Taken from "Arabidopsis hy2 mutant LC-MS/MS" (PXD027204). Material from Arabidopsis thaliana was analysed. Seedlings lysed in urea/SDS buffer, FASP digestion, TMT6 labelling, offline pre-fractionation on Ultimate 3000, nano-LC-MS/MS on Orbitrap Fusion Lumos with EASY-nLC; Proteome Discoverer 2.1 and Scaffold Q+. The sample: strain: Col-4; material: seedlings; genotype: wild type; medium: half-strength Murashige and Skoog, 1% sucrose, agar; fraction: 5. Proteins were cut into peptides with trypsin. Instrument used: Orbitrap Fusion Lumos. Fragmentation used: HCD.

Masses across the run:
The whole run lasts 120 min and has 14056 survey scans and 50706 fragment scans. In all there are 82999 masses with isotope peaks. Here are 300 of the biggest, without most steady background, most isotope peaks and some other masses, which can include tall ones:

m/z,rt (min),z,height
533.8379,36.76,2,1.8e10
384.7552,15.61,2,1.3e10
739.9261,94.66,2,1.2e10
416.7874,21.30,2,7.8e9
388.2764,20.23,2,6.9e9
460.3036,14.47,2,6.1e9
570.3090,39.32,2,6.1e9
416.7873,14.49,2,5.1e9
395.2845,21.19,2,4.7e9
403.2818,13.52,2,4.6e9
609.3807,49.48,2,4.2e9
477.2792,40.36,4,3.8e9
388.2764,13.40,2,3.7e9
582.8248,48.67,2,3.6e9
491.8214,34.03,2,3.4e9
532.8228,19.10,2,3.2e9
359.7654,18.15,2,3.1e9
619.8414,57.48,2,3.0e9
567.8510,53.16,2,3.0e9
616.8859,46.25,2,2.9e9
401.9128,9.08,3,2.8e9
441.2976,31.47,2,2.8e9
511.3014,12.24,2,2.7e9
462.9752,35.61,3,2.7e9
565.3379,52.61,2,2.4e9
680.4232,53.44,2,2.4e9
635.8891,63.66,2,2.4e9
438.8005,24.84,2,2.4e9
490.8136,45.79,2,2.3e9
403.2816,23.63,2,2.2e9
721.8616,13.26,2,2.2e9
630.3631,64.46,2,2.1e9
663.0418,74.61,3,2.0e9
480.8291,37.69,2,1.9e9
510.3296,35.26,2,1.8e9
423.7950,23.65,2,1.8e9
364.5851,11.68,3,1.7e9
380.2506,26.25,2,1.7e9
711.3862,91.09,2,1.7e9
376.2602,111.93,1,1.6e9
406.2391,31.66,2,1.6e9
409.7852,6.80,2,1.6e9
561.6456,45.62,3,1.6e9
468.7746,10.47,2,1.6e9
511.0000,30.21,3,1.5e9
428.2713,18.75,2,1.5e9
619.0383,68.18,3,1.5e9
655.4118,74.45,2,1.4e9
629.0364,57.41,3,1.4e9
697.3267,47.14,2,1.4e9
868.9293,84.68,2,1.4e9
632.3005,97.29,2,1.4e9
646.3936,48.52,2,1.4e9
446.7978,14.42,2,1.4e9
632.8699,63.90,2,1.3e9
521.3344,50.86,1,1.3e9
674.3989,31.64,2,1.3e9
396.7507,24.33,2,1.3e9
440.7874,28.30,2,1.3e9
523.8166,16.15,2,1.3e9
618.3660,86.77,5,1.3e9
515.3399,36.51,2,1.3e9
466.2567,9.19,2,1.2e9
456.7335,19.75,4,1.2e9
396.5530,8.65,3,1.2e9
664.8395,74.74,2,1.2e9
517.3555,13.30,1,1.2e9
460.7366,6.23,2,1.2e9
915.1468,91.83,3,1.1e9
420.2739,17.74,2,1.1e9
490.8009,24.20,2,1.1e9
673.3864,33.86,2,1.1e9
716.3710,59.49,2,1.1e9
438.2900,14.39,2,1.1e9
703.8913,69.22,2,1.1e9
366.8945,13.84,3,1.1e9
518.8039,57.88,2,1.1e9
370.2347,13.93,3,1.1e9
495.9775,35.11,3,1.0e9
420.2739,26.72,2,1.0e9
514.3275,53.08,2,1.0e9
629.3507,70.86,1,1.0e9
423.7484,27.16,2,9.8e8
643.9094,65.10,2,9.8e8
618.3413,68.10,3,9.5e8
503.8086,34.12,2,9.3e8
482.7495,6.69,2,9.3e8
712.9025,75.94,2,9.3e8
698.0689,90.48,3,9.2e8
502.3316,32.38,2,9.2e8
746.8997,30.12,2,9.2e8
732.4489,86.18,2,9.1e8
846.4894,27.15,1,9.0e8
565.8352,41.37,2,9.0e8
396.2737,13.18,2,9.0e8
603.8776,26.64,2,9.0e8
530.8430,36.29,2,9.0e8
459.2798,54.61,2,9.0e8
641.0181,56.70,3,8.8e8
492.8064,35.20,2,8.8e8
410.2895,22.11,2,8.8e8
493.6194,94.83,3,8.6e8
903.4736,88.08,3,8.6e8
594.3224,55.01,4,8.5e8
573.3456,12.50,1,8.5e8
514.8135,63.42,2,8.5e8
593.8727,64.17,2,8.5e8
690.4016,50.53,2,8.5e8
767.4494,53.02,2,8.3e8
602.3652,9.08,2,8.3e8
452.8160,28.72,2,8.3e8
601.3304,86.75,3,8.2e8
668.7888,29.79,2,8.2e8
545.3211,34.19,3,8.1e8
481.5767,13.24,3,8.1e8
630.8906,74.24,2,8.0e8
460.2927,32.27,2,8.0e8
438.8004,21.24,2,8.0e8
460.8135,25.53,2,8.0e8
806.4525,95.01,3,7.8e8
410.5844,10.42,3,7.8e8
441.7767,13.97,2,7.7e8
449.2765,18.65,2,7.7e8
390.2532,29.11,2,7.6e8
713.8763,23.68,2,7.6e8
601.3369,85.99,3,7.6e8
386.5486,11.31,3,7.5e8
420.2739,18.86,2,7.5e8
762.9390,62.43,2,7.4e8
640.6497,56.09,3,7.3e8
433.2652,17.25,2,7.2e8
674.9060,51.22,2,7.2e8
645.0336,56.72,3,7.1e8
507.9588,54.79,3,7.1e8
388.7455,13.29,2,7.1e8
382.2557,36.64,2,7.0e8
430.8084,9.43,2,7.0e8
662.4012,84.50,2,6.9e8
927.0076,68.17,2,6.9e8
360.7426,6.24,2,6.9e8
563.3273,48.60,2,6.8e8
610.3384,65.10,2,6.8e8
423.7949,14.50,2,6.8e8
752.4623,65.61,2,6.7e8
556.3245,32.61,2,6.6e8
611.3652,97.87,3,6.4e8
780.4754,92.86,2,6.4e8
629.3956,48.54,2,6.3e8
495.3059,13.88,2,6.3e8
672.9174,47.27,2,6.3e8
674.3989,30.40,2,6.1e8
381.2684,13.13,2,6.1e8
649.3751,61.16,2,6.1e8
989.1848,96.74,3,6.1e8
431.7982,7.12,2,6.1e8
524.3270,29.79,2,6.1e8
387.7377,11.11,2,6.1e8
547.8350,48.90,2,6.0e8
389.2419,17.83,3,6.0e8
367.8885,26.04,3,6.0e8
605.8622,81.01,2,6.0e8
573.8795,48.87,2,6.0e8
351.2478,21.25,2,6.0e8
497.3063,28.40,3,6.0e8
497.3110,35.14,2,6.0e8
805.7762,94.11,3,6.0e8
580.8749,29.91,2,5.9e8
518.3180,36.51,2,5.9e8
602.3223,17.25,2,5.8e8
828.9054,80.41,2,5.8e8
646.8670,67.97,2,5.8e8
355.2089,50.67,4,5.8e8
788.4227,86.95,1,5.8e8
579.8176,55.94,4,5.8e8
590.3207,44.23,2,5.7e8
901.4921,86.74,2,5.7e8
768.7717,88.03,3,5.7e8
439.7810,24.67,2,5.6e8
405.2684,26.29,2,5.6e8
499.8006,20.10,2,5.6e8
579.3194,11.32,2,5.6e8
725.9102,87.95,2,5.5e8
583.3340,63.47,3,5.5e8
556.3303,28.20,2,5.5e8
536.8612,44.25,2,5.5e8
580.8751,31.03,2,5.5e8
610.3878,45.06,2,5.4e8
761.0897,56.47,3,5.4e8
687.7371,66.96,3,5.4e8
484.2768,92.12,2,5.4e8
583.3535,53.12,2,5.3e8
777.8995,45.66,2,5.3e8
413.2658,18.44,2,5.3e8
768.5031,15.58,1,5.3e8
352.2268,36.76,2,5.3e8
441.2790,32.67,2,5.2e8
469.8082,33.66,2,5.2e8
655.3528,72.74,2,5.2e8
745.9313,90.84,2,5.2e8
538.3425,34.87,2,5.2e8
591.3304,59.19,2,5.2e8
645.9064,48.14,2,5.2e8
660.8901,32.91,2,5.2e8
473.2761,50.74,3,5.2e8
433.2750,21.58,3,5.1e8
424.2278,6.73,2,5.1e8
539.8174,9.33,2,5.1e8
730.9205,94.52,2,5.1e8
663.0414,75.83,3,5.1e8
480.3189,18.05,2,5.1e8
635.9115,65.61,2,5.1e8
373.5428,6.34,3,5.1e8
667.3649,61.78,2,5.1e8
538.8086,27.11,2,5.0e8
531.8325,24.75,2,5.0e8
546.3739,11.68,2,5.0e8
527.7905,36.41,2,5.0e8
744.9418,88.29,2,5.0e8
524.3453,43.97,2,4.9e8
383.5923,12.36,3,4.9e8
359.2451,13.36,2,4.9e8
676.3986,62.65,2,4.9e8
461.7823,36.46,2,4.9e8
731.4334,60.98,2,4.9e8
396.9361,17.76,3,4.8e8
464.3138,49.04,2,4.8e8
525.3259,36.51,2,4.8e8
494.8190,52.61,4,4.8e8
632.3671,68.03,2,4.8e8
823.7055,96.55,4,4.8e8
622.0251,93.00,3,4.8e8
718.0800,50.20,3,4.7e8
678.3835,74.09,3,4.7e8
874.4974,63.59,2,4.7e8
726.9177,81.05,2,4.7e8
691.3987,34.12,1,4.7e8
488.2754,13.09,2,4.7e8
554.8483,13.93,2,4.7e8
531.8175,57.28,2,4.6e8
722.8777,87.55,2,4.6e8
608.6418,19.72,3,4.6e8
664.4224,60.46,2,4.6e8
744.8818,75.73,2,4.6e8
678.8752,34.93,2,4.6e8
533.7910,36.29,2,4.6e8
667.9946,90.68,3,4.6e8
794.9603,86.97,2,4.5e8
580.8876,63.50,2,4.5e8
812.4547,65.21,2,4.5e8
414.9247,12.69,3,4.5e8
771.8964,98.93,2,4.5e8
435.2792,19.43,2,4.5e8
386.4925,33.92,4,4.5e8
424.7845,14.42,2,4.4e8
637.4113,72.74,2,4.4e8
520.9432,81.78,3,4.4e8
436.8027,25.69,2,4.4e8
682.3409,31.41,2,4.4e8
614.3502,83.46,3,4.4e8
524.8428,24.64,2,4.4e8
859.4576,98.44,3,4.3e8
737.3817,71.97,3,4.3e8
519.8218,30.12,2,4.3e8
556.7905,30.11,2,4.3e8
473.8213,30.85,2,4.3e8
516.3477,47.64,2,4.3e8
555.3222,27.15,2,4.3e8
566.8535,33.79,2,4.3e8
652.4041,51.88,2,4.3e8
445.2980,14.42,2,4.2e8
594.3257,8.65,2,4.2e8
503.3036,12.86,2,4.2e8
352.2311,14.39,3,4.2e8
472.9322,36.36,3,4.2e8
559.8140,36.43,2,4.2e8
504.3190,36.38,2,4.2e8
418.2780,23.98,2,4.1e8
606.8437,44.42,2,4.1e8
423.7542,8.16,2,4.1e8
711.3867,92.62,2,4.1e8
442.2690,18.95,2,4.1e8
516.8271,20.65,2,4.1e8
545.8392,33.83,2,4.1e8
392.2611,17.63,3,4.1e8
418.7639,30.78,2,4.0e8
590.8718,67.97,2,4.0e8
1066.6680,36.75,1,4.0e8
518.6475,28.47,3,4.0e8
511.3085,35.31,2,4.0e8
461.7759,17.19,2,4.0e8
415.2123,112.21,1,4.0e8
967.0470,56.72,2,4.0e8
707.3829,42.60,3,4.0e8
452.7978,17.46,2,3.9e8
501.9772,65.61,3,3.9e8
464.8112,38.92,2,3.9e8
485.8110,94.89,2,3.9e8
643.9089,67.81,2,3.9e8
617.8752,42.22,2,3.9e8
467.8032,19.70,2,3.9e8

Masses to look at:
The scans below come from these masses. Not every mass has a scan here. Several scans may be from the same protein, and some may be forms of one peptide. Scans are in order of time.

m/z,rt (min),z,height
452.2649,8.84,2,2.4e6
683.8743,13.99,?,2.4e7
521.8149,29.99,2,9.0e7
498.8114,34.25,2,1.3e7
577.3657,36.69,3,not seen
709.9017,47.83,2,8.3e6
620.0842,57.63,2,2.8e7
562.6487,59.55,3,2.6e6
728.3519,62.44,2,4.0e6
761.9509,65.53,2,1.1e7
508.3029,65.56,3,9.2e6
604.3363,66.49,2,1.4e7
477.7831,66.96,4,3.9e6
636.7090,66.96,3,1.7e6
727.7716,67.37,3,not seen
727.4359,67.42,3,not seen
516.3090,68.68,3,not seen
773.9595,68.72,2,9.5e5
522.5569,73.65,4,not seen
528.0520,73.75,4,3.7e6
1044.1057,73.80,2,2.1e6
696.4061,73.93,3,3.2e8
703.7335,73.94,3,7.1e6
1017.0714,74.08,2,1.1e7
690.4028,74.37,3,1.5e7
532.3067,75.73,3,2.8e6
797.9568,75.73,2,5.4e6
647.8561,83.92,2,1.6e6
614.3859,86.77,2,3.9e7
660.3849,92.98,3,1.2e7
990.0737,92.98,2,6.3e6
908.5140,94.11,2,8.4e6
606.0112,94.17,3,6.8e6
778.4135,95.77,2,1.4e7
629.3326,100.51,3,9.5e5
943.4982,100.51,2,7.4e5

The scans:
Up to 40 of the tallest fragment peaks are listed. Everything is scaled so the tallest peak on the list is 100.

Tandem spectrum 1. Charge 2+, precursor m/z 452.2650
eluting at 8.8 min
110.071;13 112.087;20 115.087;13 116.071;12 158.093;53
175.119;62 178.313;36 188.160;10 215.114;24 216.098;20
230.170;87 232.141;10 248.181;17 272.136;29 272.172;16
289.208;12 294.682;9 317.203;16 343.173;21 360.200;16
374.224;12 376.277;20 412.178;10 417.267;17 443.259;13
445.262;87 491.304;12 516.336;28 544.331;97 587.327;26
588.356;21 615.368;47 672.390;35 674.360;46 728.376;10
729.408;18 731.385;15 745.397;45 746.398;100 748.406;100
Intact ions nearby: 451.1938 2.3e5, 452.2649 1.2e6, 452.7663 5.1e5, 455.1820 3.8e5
Suggested sequence: unknown

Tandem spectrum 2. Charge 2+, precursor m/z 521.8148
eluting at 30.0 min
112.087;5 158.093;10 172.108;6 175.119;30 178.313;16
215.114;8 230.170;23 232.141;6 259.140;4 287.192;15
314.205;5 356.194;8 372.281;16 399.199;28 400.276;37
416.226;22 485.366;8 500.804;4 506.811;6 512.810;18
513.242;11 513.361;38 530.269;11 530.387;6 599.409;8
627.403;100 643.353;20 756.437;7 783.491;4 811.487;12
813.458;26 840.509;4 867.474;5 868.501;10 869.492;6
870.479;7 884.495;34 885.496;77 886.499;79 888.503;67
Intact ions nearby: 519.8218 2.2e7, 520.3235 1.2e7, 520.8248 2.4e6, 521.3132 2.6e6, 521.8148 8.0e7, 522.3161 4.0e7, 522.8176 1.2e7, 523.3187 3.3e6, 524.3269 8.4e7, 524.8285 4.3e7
Suggested sequence: (+229.16)-GLINPSGR
Confidence: confident
Labelled peaks:
627.403: b4
513.361: b3
400.276: b2
175.119: y1
399.199: y4-NH3
230.170: intact tag
416.226: y4
643.353: y6
512.810: p-H2O++
372.281: a2
287.192: b1
811.487: b6
513.242: y5-NH3
530.269: y5
158.093: y1-NH3
485.366: a3
215.114: y2-NH3
599.409: a4
756.437: y7
232.141: y2
112.087: immonium R-NH3
783.491: a6

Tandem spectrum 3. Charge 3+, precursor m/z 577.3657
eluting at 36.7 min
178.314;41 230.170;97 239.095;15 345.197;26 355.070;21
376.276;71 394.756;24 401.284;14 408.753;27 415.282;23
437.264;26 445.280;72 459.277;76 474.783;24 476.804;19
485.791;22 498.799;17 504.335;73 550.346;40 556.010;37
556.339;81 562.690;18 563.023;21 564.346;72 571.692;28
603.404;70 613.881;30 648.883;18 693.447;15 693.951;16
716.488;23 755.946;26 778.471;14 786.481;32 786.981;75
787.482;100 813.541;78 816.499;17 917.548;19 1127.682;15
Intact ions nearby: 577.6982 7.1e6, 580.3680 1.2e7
Suggested sequence: (+229.16)-DK(+229.16)NTPLVQK(+229.16)
Confidence: confident
Labelled peaks:
230.170: intact tag
813.541: y5
459.277: b4++
504.335: y2
564.346: b6++
376.276: y1
603.404: y3
613.881: b7++
571.692: p-NH3+++
408.753: b3++
345.197: b1
716.488: y4
917.548: b4
498.799: b5-H2O++
816.499: b3
693.951: y8++ isotope
1127.682: b6
693.447: y8++

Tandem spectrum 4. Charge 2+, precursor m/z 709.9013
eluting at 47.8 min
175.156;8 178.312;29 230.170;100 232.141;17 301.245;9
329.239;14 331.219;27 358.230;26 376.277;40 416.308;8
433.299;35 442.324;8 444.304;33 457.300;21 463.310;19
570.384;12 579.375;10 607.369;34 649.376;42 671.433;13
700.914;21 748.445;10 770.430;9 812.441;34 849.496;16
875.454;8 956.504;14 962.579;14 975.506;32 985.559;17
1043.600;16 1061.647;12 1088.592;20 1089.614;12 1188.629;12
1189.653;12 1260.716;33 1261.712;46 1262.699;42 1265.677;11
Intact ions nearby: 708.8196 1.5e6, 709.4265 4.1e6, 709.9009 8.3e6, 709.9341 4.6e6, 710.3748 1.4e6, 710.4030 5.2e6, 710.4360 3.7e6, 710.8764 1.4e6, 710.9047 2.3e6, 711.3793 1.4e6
Suggested sequence: (+229.16)-TLYYGESK(+229.16)
Confidence: confident
Labelled peaks:
230.170: intact tag
649.376: y4
376.277: y1
812.441: y5
607.369: b3
444.304: b2
975.506: y6
331.219: b1
1088.592: y7
463.310: y2
956.504: b6
579.375: a3
770.430: b4
416.308: a2
Probably co-isolated: (+229.16)-QVLTVSADK(+229.16) [z=2] - b2 457.300, b3 570.384, b4 671.433, y5 748.445, y6 849.496, y7 962.579, b8 1043.600, y8 1061.647

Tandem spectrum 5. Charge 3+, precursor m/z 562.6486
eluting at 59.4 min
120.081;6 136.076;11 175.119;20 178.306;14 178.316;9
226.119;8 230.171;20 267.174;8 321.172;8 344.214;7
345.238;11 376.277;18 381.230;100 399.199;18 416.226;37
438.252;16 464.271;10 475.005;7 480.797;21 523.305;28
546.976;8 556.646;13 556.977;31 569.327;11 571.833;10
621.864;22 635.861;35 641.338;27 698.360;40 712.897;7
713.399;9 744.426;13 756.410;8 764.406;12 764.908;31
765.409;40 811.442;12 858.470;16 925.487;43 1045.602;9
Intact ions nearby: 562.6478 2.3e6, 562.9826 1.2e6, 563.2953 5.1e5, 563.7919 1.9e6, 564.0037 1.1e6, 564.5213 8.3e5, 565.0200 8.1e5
Suggested sequence: (+229.16)-FRLDNLGPQPGSR
Confidence: confident
Labelled peaks:
381.230: b4++
925.487: y9
698.360: y7
416.226: y4
635.861: b9++
556.977: p-NH3+++
523.305: b7++
641.338: y6
230.171: intact tag
175.119: y1
399.199: y4-NH3
858.470: b5-NH3
438.252: b5++
744.426: b4-NH3
556.646: p-H2O+++
811.442: y8
571.833: b8++
1045.602: b7
713.399: b11++ isotope
226.119: internal PQ
267.174: b2++
321.172: y6++
756.410: b12++
712.897: b11++
120.081: immonium F

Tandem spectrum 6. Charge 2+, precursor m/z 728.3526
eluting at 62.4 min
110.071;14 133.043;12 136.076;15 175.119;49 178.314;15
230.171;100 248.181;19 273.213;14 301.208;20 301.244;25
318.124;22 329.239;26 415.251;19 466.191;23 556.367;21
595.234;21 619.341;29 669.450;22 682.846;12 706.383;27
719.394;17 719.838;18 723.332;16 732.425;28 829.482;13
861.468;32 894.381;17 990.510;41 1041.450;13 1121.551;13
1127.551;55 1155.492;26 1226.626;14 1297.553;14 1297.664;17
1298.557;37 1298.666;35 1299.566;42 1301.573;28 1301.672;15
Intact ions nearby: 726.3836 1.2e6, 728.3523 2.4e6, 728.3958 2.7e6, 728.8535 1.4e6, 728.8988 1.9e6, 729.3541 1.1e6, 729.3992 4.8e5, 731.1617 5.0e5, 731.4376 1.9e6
Suggested sequence: (+229.16)-ANFGIEEMC(+57.02)R
Confidence: confident
Labelled peaks:
230.171: intact tag
175.119: y1
990.510: b7
861.468: b6
619.341: b4
732.425: b5
1155.492: y9
466.191: y3
318.124: y2-NH3
595.234: y4
301.208: b1
415.251: b2
719.838: p-NH3++
894.381: y7
273.213: a1
1121.551: b8
1041.450: y8
133.043: immonium C(cam)
Probably co-isolated: (+229.16)-VGGILC(+57.02)TSTYR [z=2] - b4 556.367, b5 669.450, b6 829.482, y10 1127.551

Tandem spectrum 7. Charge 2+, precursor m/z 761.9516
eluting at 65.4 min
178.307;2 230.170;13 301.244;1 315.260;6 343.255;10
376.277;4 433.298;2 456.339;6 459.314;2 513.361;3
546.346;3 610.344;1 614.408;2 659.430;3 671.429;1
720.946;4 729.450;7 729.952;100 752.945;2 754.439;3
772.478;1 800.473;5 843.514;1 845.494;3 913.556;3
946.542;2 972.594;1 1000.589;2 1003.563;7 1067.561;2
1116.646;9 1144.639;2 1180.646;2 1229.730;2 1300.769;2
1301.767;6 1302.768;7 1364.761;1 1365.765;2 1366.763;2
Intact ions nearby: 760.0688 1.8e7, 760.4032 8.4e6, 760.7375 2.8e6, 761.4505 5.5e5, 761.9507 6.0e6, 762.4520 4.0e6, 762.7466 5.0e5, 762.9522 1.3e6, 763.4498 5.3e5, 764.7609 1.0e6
Suggested sequence: (+229.16)-ILGTGELSM(+15.99)K(+229.16)
Confidence: confident
Labelled peaks:
729.952: p-CH4SO++
230.170: intact tag
343.255: b1
1116.646: y9-CH4SO
1003.563: y8-CH4SO
315.260: a1
456.339: b2
800.473: b6
376.277: y1
546.346: y3-CH4SO
845.494: y6-CH4SO
913.556: b7
659.430: y4-CH4SO
513.361: b3
1067.561: y8
614.408: b4
1180.646: y9
1000.589: b8
946.542: y7-CH4SO
459.314: y2-CH4SO
752.945: p-H2O++
972.594: a8
772.478: a6
610.344: y3
671.429: b5

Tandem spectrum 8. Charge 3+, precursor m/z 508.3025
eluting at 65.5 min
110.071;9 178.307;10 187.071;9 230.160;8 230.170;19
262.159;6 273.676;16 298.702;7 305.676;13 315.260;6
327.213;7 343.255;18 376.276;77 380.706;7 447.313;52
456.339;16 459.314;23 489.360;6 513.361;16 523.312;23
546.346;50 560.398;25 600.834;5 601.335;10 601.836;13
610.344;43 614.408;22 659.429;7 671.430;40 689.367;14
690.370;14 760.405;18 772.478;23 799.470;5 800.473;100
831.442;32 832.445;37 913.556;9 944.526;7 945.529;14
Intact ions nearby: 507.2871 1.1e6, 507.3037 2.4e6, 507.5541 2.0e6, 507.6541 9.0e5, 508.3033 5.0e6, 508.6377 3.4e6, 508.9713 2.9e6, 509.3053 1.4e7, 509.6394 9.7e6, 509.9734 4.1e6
Same neutral mass as scan 7, in a different charge state and at about the same time. The peaks in common include scan 7's b2, b3, b4, b5, b6, b7, y1 and y3.
Suggested sequence: (+229.16)-ILGTGELSM(+15.99)K(+229.16)
Confidence: confident
Labelled peaks:
800.473: b6
376.276: y1
546.346: y3-CH4SO
610.344: y3
671.430: b5
523.312: y2
772.478: a6
459.314: y2-CH4SO
614.408: b4
230.170: intact tag
343.255: b1
273.676: y3-CH4SO++
456.339: b2
513.361: b3
305.676: y3++
187.071: internal GE
913.556: b7
230.160: y2-CH4SO++
659.429: y4-CH4SO
262.159: y2++
315.260: a1

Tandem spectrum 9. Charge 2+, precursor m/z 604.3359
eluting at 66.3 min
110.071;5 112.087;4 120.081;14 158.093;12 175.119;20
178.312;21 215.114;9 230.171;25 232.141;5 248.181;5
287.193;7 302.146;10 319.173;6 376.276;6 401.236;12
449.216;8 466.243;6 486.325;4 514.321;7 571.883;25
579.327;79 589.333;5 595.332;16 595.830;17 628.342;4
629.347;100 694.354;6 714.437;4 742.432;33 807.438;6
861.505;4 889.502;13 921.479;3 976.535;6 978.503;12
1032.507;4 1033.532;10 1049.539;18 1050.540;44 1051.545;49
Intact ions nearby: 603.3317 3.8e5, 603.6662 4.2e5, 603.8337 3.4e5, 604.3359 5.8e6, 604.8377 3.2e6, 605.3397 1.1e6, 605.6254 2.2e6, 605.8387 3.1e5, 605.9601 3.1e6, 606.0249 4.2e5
Suggested sequence: (+229.16)-GNLDIFSGR
Confidence: confident
Labelled peaks:
629.347: b4
579.327: y5
742.432: b5
230.171: intact tag
175.119: y1
595.830: p-NH3++
595.332: p-H2O++
120.081: immonium F
889.502: b6
158.093: y1-NH3
401.236: b2
302.146: y3-NH3
215.114: y2-NH3
449.216: y4-NH3
514.321: b3
287.193: b1
694.354: y6
976.535: b7
466.243: y4
319.173: y3
807.438: y7
232.141: y2
861.505: a6
714.437: a5
486.325: a3
112.087: immonium R-NH3
921.479: y8

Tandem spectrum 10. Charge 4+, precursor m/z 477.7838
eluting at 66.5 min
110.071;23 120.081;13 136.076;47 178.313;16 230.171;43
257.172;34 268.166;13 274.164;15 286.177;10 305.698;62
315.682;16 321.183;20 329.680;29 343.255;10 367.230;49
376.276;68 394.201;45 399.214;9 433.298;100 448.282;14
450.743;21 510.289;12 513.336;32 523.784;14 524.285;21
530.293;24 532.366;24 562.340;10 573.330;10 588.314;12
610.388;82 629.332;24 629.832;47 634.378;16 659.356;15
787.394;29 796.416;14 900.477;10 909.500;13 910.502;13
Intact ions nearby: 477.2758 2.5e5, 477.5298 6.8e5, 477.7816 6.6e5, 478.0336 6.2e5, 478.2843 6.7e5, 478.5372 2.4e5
Suggested sequence: (+229.16)-HYQEIIATLPHK(+229.16)
Confidence: confident
Labelled peaks:
610.388: y3
376.276: y1
305.698: y3++
367.230: b1
136.076: immonium Y
394.201: b4++
230.171: intact tag
257.172: y2++
513.336: y2
329.680: b3++
787.394: b4
530.293: b2
110.071: immonium H
450.743: b5++
448.282: y6++
268.166: internal IAT-H2O
286.177: internal IAT
900.477: b5
Probably co-isolated: (+229.16)-LSGGDHIHAGTVVGK(+229.16) [z=4] - y2 433.298, y3 532.366, b5 659.356, b6 796.416, b7 909.500

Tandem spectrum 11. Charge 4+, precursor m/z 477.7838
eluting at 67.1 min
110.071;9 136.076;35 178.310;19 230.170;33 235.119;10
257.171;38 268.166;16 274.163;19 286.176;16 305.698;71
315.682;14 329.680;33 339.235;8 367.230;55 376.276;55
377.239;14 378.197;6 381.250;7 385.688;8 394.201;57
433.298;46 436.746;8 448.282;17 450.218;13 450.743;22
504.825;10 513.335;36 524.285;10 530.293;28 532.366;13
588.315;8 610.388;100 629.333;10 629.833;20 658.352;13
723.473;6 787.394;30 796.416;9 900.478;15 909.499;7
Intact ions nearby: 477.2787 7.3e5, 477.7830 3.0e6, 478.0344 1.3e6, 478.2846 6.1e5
The same precursor as scan 10. Recurring here: that scan's b5, b5++, y1, y2, y2++, y3, y3++ and y6++.
Suggested sequence: (+229.16)-HYQEIIATLPHK(+229.16)
Confidence: confident
Labelled peaks:
610.388: y3
305.698: y3++
394.201: b4++
376.276: y1
367.230: b1
257.171: y2++
513.335: y2
136.076: immonium Y
230.170: intact tag
329.680: b3++
787.394: b4
530.293: b2
450.743: b5++
448.282: y6++
268.166: internal IAT-H2O
286.176: internal IAT
900.478: b5
658.352: b3
504.825: y7++
235.119: internal PH
110.071: immonium H
385.688: b4-NH3++
339.235: a1
723.473: y4

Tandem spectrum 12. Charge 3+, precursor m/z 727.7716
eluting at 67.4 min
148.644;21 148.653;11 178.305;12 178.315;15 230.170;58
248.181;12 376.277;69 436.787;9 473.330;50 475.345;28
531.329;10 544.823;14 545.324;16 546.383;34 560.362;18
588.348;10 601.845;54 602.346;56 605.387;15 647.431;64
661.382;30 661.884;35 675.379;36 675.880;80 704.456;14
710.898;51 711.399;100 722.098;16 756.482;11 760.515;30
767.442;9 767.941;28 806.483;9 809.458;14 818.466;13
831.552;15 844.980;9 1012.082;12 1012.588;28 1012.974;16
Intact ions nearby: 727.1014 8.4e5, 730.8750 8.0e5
Suggested sequence: (+229.16)-VK(+229.16)GESENFAITAVK(+229.16) selected as M+1
Confidence: confident
Labelled peaks:
711.399: b9++ isotope
675.880: b8++ isotope
376.277: y1
647.431: y4
230.170: intact tag
602.346: y9-H2O++
601.845: b7++
710.898: b9++
675.379: b8++
546.383: y3
760.515: y5
767.941: b10++ isotope
475.345: y2
545.324: b6++ isotope
831.552: y6
544.823: b6++
809.458: b11-NH3++
767.442: b10++
436.787: b4++

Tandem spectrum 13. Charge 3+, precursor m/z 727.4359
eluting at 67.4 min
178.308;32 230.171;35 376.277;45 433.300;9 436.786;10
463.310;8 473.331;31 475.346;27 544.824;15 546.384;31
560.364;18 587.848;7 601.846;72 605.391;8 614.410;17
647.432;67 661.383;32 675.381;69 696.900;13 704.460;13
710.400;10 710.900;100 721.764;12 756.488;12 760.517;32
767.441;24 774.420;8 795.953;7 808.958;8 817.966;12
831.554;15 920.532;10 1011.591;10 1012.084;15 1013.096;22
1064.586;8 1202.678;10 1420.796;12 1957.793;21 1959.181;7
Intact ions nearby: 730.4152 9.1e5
Suggested sequence: (+229.16)-VK(+229.16)GESENFAITAVK(+229.16)
Confidence: confident
Labelled peaks:
710.900: b9++
601.846: b7++
675.381: b8++
647.432: y4
376.277: y1
230.171: intact tag
760.517: y5
546.384: y3
475.346: y2
767.441: b10++
544.824: b6++
831.554: y6
817.966: b11++
721.764: p-NH3+++
1420.796: b9
436.786: b4++
1202.678: b7
808.958: b11-H2O++

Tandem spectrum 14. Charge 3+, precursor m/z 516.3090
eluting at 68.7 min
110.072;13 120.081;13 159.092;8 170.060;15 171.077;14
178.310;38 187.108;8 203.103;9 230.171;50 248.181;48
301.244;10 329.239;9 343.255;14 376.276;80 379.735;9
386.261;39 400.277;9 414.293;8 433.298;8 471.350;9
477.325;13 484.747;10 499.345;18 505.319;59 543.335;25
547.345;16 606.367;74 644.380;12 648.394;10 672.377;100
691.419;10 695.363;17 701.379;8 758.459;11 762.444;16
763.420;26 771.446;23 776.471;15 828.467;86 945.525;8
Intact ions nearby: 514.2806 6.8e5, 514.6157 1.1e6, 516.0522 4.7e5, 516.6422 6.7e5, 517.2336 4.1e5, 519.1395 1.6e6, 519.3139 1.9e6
Suggested sequence: (+229.16)-LAEEVGLTEK(+229.16)
Confidence: confident
Labelled peaks:
672.377: b4
828.467: b6
376.276: y1
606.367: y3
505.319: y2
230.171: intact tag
543.335: b3
771.446: b5
776.471: y5
343.255: b1
644.380: a4
758.459: y5-H2O
379.735: y5-H2O++
414.293: b2

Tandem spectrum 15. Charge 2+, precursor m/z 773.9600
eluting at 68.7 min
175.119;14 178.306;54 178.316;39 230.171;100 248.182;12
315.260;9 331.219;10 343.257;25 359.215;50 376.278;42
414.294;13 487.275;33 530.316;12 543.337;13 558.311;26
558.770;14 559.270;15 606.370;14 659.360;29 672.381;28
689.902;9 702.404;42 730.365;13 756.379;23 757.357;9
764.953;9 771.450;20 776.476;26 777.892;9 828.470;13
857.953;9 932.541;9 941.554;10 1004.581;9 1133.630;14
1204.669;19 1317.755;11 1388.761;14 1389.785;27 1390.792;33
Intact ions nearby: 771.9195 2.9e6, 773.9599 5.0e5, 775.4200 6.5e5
The same neutral mass as scan 14, at another charge and at about the same time. Recurring here: that scan's b2, b3, b4, b5, b6, y1, y3 and y5.
Suggested sequence: (+229.16)-LAEEVGLTEK(+229.16)
Confidence: confident
Labelled peaks:
230.171: intact tag
376.278: y1
672.381: b4
776.476: y5
558.311: y8-H2O++
343.257: b1
771.450: b5
1204.669: y9
606.370: y3
1133.630: y8
414.294: b2
543.337: b3
828.470: b6
941.554: b7
315.260: a1
764.953: p-H2O++
1004.581: y7

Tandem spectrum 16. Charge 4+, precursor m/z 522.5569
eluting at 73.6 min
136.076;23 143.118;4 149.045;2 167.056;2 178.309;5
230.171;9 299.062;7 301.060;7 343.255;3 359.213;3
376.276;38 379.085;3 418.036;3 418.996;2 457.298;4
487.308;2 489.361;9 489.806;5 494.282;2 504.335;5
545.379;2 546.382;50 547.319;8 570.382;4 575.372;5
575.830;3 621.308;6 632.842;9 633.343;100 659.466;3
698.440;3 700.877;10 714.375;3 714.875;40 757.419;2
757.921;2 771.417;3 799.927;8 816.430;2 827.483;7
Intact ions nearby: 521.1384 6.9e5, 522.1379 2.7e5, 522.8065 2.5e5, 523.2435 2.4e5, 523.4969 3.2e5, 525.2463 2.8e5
Suggested sequence: (+229.16)-IYDK(+229.16)DGDYIGIK(+229.16)
Confidence: confident
Labelled peaks:
633.343: b7++
546.382: y3
714.875: b8++
376.276: y1
136.076: immonium Y
230.171: intact tag
489.361: y2
799.927: b10++
547.319: b5++
489.806: b4++
343.255: b1
575.830: b6++
659.466: y4
771.417: b9++

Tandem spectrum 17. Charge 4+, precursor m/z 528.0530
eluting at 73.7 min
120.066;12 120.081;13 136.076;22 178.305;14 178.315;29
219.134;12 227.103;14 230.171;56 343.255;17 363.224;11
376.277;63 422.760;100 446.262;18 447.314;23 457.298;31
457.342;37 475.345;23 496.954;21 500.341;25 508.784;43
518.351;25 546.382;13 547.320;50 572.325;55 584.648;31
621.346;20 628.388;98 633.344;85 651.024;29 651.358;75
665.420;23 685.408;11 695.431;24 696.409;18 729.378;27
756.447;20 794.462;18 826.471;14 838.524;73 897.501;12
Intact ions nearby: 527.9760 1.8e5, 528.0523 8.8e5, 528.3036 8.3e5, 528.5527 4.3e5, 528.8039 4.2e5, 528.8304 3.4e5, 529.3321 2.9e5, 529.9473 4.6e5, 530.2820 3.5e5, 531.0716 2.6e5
Suggested sequence: unknown

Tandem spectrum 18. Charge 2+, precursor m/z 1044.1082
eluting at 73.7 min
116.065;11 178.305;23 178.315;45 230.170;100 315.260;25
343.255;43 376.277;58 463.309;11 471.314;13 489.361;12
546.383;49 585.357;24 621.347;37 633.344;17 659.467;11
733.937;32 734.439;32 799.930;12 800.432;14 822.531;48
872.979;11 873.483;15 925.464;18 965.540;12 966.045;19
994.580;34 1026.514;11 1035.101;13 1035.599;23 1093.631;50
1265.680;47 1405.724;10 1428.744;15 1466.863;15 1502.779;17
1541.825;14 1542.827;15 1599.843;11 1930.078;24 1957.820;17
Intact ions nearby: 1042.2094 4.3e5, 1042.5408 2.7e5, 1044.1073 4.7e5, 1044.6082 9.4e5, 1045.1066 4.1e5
The same neutral mass as scan 16, at another charge and at about the same time. The peaks in common include scan 16's b1, b7++, b10++, y1, y2, y3 and y4.
Suggested sequence: (+229.16)-IYDK(+229.16)DGDYIGIK(+229.16)
Confidence: confident
Labelled peaks:
230.170: intact tag
376.277: y1
1093.631: b5
546.383: y3
822.531: y5
1265.680: b7
343.255: b1
621.347: b3
994.580: y7
734.439: y9++ isotope
733.937: y9++
315.260: a1
1035.599: p-NH3++
633.344: b7++
1428.744: b8
1542.827: b9 isotope
1466.863: y9
873.483: y11++ isotope
800.432: b10++ isotope
1541.825: b9
1035.101: p-H2O++
799.930: b10++
489.361: y2
872.979: y11++
659.467: y4

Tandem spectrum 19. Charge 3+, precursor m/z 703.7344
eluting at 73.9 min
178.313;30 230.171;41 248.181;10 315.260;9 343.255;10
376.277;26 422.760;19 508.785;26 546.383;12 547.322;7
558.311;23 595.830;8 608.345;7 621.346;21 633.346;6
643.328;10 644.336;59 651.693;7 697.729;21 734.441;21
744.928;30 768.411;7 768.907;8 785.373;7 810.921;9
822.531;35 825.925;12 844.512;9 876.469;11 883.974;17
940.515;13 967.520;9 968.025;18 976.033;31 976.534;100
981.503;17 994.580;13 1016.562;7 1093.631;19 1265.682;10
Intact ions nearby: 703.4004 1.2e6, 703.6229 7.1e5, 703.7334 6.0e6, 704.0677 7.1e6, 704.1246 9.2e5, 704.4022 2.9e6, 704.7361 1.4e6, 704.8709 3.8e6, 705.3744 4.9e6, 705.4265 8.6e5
Suggested sequence: unassigned

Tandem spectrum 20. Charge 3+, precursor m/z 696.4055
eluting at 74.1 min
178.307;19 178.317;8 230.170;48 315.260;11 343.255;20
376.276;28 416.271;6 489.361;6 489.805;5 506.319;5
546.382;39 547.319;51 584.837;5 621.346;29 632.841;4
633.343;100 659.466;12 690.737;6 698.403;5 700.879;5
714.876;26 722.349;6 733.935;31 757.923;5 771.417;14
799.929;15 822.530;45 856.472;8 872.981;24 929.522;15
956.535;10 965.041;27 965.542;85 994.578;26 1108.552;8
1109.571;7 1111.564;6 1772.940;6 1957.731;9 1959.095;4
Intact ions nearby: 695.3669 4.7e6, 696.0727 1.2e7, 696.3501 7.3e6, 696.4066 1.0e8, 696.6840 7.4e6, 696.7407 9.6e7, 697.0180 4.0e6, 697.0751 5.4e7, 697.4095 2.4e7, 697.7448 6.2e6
Same neutral mass as scan 16, in a different charge state and at about the same time. Shared peaks include scan 16's b7++, b8++, b9++, b10++, y1, y2, y3 and y4.
Suggested sequence: (+229.16)-IYDK(+229.16)DGDYIGIK(+229.16)
Confidence: confident
Labelled peaks:
633.343: b7++
547.319: b5++
230.170: intact tag
822.530: y5
546.382: y3
733.935: y9++
621.346: b3
376.276: y1
994.578: y7
714.876: b8++
872.981: y11++
343.255: b1
799.929: b10++
771.417: b9++
659.466: y4
315.260: a1
856.472: b11++
489.361: y2
690.737: p-NH3+++
506.319: b2
489.805: b4++

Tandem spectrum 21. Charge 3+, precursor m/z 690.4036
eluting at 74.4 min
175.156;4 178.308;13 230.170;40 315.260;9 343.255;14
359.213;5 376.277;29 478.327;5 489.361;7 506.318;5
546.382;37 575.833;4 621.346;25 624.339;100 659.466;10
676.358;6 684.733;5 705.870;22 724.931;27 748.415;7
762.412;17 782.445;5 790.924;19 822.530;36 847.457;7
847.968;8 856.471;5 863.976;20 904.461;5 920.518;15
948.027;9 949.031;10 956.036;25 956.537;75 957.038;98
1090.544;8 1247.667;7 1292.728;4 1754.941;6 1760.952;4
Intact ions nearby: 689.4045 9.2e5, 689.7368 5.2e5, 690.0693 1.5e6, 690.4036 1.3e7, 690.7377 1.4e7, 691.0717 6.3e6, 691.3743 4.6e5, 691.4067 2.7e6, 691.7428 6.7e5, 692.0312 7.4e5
Against scan 20, the neutral mass is about 18.01 Da lighter. The peaks in common include scan 20's b1, b2, b3, y1, y2, y3, y4 and y5. Moved by the same mass, divided by the ion's charge: that scan's b7++ to 624.339, b8++ to 705.870, b9++ to 762.412, b10++ to 790.924, y9++ to 724.931.
Suggested sequence: (+229.16)-IYDK(+229.16)DGD(-18.01)YIGIK(+229.16)
Confidence: leaning
Close rivals: (+229.16)-IYDK(+229.16)D(-18.01)GDYIGIK(+229.16) - doubtful
These differ only in where the modification sits.
Labelled peaks, assuming the first:
624.339: b7++
230.170: intact tag
546.382: y3
822.530: y5
376.277: y1
724.931: y9++
621.346: b3
705.870: b8++
863.976: y11++
790.924: b10++
762.412: b9++
343.255: b1
659.466: y4
315.260: a1
1247.667: b7
489.361: y2
684.733: p-NH3+++
506.318: b2
478.327: a2
782.445: y10++
575.833: b6++

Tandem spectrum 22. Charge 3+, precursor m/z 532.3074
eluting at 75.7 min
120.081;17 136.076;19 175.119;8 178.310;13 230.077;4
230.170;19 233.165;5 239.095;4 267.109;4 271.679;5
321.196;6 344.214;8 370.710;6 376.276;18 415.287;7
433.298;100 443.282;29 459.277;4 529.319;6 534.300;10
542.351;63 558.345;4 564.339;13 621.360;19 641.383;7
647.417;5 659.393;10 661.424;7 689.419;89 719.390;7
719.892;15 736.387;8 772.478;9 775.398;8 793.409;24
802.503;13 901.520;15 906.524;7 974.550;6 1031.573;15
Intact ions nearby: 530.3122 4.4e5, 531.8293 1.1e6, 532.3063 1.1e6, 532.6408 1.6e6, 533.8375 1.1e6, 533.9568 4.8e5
Suggested sequence: (+229.16)-NVVFIGDGMGK(+229.16)
Confidence: confident
Labelled peaks:
433.298: y2
689.419: b4
542.351: b3
443.282: b2
793.409: y6
621.360: y4
230.170: intact tag
376.276: y1
120.081: immonium F
1031.573: b8
802.503: b5
564.339: y3
736.387: y5
344.214: b1
775.398: y6-H2O
415.287: a2
661.424: a4
974.550: b7
230.077: internal GDG

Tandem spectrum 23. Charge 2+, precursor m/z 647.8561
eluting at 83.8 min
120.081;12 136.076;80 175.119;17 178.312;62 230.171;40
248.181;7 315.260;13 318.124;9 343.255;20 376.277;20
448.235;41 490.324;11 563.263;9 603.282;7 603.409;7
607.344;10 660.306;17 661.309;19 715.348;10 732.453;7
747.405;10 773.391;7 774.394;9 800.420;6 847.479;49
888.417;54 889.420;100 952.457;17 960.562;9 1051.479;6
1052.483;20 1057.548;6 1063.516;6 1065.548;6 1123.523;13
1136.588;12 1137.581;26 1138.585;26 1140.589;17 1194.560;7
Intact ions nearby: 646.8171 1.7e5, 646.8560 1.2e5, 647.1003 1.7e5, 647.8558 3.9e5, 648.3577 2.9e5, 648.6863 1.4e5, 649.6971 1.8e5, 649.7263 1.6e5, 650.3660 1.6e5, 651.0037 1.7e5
Suggested sequence: (+229.16)-LFIEDIC(+57.02)R
Confidence: confident
Labelled peaks:
847.479: b5
448.235: y3
230.171: intact tag
343.255: b1
952.457: y7
175.119: y1
315.260: a1
120.081: immonium F
490.324: b2
318.124: y2-NH3
960.562: b6
563.263: y4
603.409: b3
732.453: b4

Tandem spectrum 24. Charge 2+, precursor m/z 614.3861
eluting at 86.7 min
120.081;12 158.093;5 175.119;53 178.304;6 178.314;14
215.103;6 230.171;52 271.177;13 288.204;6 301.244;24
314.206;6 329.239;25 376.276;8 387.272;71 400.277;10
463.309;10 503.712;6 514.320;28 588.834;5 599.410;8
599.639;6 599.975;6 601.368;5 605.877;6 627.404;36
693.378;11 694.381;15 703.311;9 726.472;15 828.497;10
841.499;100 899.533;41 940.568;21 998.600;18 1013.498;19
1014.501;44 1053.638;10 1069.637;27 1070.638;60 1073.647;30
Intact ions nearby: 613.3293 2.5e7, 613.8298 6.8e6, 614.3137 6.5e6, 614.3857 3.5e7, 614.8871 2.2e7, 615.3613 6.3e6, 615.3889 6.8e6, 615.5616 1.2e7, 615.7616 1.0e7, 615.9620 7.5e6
Suggested sequence: (+229.16)-VANIVDVLR
Confidence: confident
Labelled peaks:
841.499: b6
387.272: y3
175.119: y1
230.171: intact tag
899.533: y8
627.404: b4
514.320: b3
329.239: b1
301.244: a1
940.568: b7
726.472: b5
271.177: y2-NH3
400.277: b2
828.497: y7
599.410: a4
215.103: internal VD
605.877: p-NH3++
288.204: y2
601.368: y5
158.093: y1-NH3

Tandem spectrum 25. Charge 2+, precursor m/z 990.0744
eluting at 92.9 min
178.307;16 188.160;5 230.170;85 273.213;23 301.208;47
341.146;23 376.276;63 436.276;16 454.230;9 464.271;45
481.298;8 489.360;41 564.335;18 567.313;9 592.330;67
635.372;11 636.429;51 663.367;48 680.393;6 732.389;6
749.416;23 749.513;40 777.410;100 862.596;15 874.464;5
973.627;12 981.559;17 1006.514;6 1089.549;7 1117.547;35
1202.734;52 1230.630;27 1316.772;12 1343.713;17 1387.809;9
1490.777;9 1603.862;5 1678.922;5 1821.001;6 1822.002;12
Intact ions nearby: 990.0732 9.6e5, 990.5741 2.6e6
Suggested sequence: (+229.16)-AYQANPDQILFLK(+229.16)
Confidence: confident
Labelled peaks:
777.410: b5
230.170: intact tag
592.330: b3
376.276: y1
1202.734: y8
636.429: y3
663.367: b4
301.208: b1
464.271: b2
489.360: y2
749.513: y4
1117.547: b8
1230.630: b9
273.213: a1
749.416: a5
341.146: internal PDQ
564.335: a3
981.559: p-NH3++
1343.713: b10
436.276: a2
862.596: y5
973.627: y6-NH3
1316.772: y9
635.372: a4
454.230: internal PDQI
567.313: internal PDQIL
1490.777: b11
1387.809: y10
1089.549: a8
1603.862: b12
874.464: b6

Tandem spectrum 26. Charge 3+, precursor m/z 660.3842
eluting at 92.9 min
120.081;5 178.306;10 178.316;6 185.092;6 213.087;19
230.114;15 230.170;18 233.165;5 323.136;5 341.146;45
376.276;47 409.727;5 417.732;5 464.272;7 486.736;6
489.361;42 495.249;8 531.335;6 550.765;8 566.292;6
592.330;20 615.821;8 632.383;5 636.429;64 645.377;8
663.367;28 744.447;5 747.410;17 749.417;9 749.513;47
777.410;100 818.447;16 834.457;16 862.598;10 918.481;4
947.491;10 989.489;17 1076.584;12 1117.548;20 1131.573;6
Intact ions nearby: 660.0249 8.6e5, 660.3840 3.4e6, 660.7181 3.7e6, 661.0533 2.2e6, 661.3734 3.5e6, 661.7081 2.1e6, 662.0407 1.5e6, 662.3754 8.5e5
The same neutral mass as scan 25, at another charge and at about the same time. Recurring here: that scan's b4, b5, b8, y1, y2, y3, y4 and y5.
Suggested sequence: (+229.16)-AYQANPDQILFLK(+229.16)
Confidence: confident
Labelled peaks:
777.410: b5
636.429: y3
376.276: y1
749.513: y4
341.146: internal PDQ
489.361: y2
663.367: b4
1117.548: b8
592.330: b3
213.087: internal PD
230.170: intact tag
989.489: b7
862.598: y5
749.417: a5
464.272: b2
185.092: internal PD-CO
120.081: immonium F

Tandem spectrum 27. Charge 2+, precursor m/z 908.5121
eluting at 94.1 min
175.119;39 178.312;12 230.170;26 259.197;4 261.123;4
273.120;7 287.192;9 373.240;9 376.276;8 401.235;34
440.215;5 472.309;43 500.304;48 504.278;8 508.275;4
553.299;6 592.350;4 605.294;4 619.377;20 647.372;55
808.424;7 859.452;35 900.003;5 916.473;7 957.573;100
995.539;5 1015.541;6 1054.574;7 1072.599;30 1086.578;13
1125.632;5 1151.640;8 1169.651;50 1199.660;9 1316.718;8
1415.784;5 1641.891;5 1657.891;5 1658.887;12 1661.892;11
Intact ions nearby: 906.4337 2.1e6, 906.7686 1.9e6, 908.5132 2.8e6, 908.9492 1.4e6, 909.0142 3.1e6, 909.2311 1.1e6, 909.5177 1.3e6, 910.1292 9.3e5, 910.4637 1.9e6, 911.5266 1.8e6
Suggested sequence: (+229.16)-GNVFPN(+0.98)GVALITLDR
Confidence: confident
Labelled peaks:
957.573: y9
647.372: b4
1169.651: y11
500.304: b3
472.309: a3
175.119: y1
859.452: b6
401.235: b2
1072.599: y10
230.170: intact tag
619.377: a4
1086.578: b9
373.240: a2
287.192: b1
1199.660: b10
1151.640: y11-H2O
504.278: y4
1316.718: y12
916.473: b7
273.120: y2-NH3
1015.541: b8
553.299: internal PN(+0.98)GVAL
900.003: p-NH3++
440.215: internal PN(+0.98)GVA
1641.891: b14
1415.784: y13
259.197: a1

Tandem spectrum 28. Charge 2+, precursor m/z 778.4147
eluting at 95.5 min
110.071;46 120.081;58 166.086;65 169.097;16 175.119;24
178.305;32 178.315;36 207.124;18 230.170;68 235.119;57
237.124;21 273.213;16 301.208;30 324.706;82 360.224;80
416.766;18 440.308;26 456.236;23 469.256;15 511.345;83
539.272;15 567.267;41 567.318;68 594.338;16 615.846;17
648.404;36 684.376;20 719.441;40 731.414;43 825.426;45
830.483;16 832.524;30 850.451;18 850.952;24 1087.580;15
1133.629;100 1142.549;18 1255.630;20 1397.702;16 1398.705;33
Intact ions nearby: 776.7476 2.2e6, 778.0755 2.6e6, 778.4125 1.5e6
Suggested sequence: (+229.16)-ALTTDVQEFFR
Confidence: fairly confident
Labelled peaks:
230.170: intact tag
120.081: immonium F
825.426: y6
731.414: b5
301.208: b1
175.119: y1
1255.630: y10
1142.549: y9
273.213: a1
830.483: b6
469.256: y3
1087.580: b8

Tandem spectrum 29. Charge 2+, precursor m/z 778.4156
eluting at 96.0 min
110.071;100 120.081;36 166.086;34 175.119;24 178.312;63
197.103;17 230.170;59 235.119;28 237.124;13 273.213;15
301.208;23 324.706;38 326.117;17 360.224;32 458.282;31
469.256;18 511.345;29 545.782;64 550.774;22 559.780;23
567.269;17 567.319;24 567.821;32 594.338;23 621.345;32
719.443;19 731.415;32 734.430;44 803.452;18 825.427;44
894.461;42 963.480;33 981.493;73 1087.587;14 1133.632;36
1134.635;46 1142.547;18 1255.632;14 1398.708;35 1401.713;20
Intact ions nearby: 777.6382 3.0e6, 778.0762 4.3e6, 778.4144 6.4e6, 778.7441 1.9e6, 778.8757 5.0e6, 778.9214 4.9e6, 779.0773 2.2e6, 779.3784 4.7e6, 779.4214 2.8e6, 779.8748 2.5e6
The same precursor as scan 28. The peaks in common include that scan's b1, b5, b8, y1, y3, y6, y9 and y10.
Suggested sequence: (+229.16)-ALTTDVQEFFR
Confidence: fairly confident
Labelled peaks:
230.170: intact tag
825.427: y6
120.081: immonium F
731.415: b5
175.119: y1
301.208: b1
469.256: y3
1142.547: y9
273.213: a1
1087.587: b8
1255.632: y10

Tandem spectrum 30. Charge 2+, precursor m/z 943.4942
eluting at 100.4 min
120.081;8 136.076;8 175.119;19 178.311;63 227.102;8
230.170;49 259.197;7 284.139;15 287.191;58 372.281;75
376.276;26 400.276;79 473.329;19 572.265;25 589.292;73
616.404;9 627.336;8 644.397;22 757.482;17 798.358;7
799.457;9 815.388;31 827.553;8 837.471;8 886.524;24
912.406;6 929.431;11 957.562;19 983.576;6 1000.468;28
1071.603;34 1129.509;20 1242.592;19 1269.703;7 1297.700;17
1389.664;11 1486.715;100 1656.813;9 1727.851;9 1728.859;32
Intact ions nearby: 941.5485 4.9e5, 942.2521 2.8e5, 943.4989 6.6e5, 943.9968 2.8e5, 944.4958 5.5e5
Suggested sequence: (+229.16)-GLPFLEANPEPWMR
Confidence: confident
Labelled peaks:
1486.715: y12
400.276: b2
372.281: a2
589.292: y4
287.191: b1
230.170: intact tag
1071.603: b8
815.388: y6
1000.468: y8
572.265: y4-NH3
886.524: b6
644.397: b4
1129.509: y9
175.119: y1
957.562: b7
1242.592: y10
757.482: b5
1297.700: b10
284.139: internal PW
1389.664: y11
929.431: y7
616.404: a4
120.081: immonium F
227.102: internal PE
798.358: y6-NH3
259.197: a1
1269.703: a10
912.406: y7-NH3

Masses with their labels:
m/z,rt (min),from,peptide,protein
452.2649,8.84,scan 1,no label,-
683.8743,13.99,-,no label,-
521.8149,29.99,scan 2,(+229.16)-GLINPSGR,RPL15
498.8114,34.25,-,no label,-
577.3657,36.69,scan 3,(+229.16)-DK(+229.16)NTPLVQK(+229.16),At4g13360
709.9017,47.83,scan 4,(+229.16)-TLYYGESK(+229.16),PME51
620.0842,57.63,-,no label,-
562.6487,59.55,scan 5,(+229.16)-FRLDNLGPQPGSR,RPL15
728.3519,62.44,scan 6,(+229.16)-ANFGIEEMC(+57.02)R,UGE4
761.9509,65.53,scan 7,(+229.16)-ILGTGELSM(+15.99)K(+229.16),RPL15
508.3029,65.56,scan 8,(+229.16)-ILGTGELSM(+15.99)K(+229.16),RPL15
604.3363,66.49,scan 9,(+229.16)-GNLDIFSGR,PLAT1
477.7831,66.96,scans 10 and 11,(+229.16)-HYQEIIATLPHK(+229.16),SOT17
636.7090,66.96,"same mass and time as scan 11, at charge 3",(+229.16)-HYQEIIATLPHK(+229.16),SOT17
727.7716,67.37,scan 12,(+229.16)-VK(+229.16)GESENFAITAVK(+229.16) selected as M+1,Homeobox domain-containing protein (A0A178UUZ6)
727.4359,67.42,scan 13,(+229.16)-VK(+229.16)GESENFAITAVK(+229.16),Homeobox domain-containing protein (A0A178UUZ6)
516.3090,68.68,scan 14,(+229.16)-LAEEVGLTEK(+229.16),Homeobox domain-containing protein (A0A178UUZ6)
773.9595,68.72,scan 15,(+229.16)-LAEEVGLTEK(+229.16),Homeobox domain-containing protein (A0A178UUZ6)
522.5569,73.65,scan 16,(+229.16)-IYDK(+229.16)DGDYIGIK(+229.16),PLAT1
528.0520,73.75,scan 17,no label,-
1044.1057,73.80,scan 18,(+229.16)-IYDK(+229.16)DGDYIGIK(+229.16),PLAT1
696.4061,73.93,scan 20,(+229.16)-IYDK(+229.16)DGDYIGIK(+229.16),PLAT1
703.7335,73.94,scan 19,no label,-
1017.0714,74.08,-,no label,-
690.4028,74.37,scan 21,(+229.16)-IYDK(+229.16)DGD(-18.01)YIGIK(+229.16) (site uncertain),PLAT1
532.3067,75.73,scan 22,(+229.16)-NVVFIGDGMGK(+229.16),PME51 (or a close relative)
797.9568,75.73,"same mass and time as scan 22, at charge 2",(+229.16)-NVVFIGDGMGK(+229.16),PME51 (or a close relative)
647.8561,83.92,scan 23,(+229.16)-LFIEDIC(+57.02)R,UGE4
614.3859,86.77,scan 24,(+229.16)-VANIVDVLR,CLC-A
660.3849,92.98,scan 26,(+229.16)-AYQANPDQILFLK(+229.16),SOT17
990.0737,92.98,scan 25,(+229.16)-AYQANPDQILFLK(+229.16),SOT17
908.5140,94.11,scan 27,(+229.16)-GNVFPN(+0.98)GVALITLDR,At4g13360
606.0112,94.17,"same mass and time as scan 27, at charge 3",(+229.16)-GNVFPN(+0.98)GVALITLDR,At4g13360
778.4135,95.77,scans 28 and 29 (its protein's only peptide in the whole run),(+229.16)-ALTTDVQEFFR,AL4 (rests on one peptide)
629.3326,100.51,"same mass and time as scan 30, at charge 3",(+229.16)-GLPFLEANPEPWMR,CLC-A (or a close relative)
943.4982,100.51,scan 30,(+229.16)-GLPFLEANPEPWMR,CLC-A (or a close relative)

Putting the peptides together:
- Scans 2, 5, 7 and 8: 3 peptides of Large ribosomal subunit protein uL15c (RPL15, P25873). These scans cover residues 81-93, 186-193 and 201-210 of its 277 residues.
- Scans 3 and 27: 2 peptides of 3-hydroxyisobutyryl-CoA hydrolase-like protein 3, mitochondrial (At4g13360, Q9T0K7). These scans cover residues 52-66 and 123-131 of its 421 residues.
- Scans 4 and 22: 2 peptides of Probable pectinesterase/pectinesterase inhibitor 51 (PME51, Q9LXD9). These scans cover residues 291-301 and 502-509 of its 551 residues. 1 of the peptides could also come from a close relative.
- Scans 6 and 23: 2 peptides of UDP-glucose 4-epimerase 4 (UGE4, Q9C7W7). These scans cover residues 158-165 and 319-328 of its 348 residues.
- Scans 9, 16, 18, 20 and 21: 2 peptides of PLAT domain-containing protein 1 (PLAT1, O65660). These scans cover residues 53-64 and 83-91 of its 181 residues.
- Scans 10, 11, 25 and 26: 2 peptides of Cytosolic sulfotransferase 17 (SOT17, Q9FZ80). These scans cover residues 32-43 and 226-238 of its 346 residues.
- Scans 12, 13, 14 and 15: 2 peptides of Homeobox domain-containing protein (AXX17_At4g04040, A0A178UUZ6). These scans cover residues 52-61 and 193-206 of its 528 residues.
- Scans 24 and 30: 2 peptides of Chloride channel protein CLC-a (CLC-A, P92941). These scans cover residues 572-585 and 608-616 of its 775 residues. 1 of the peptides could also come from a close relative.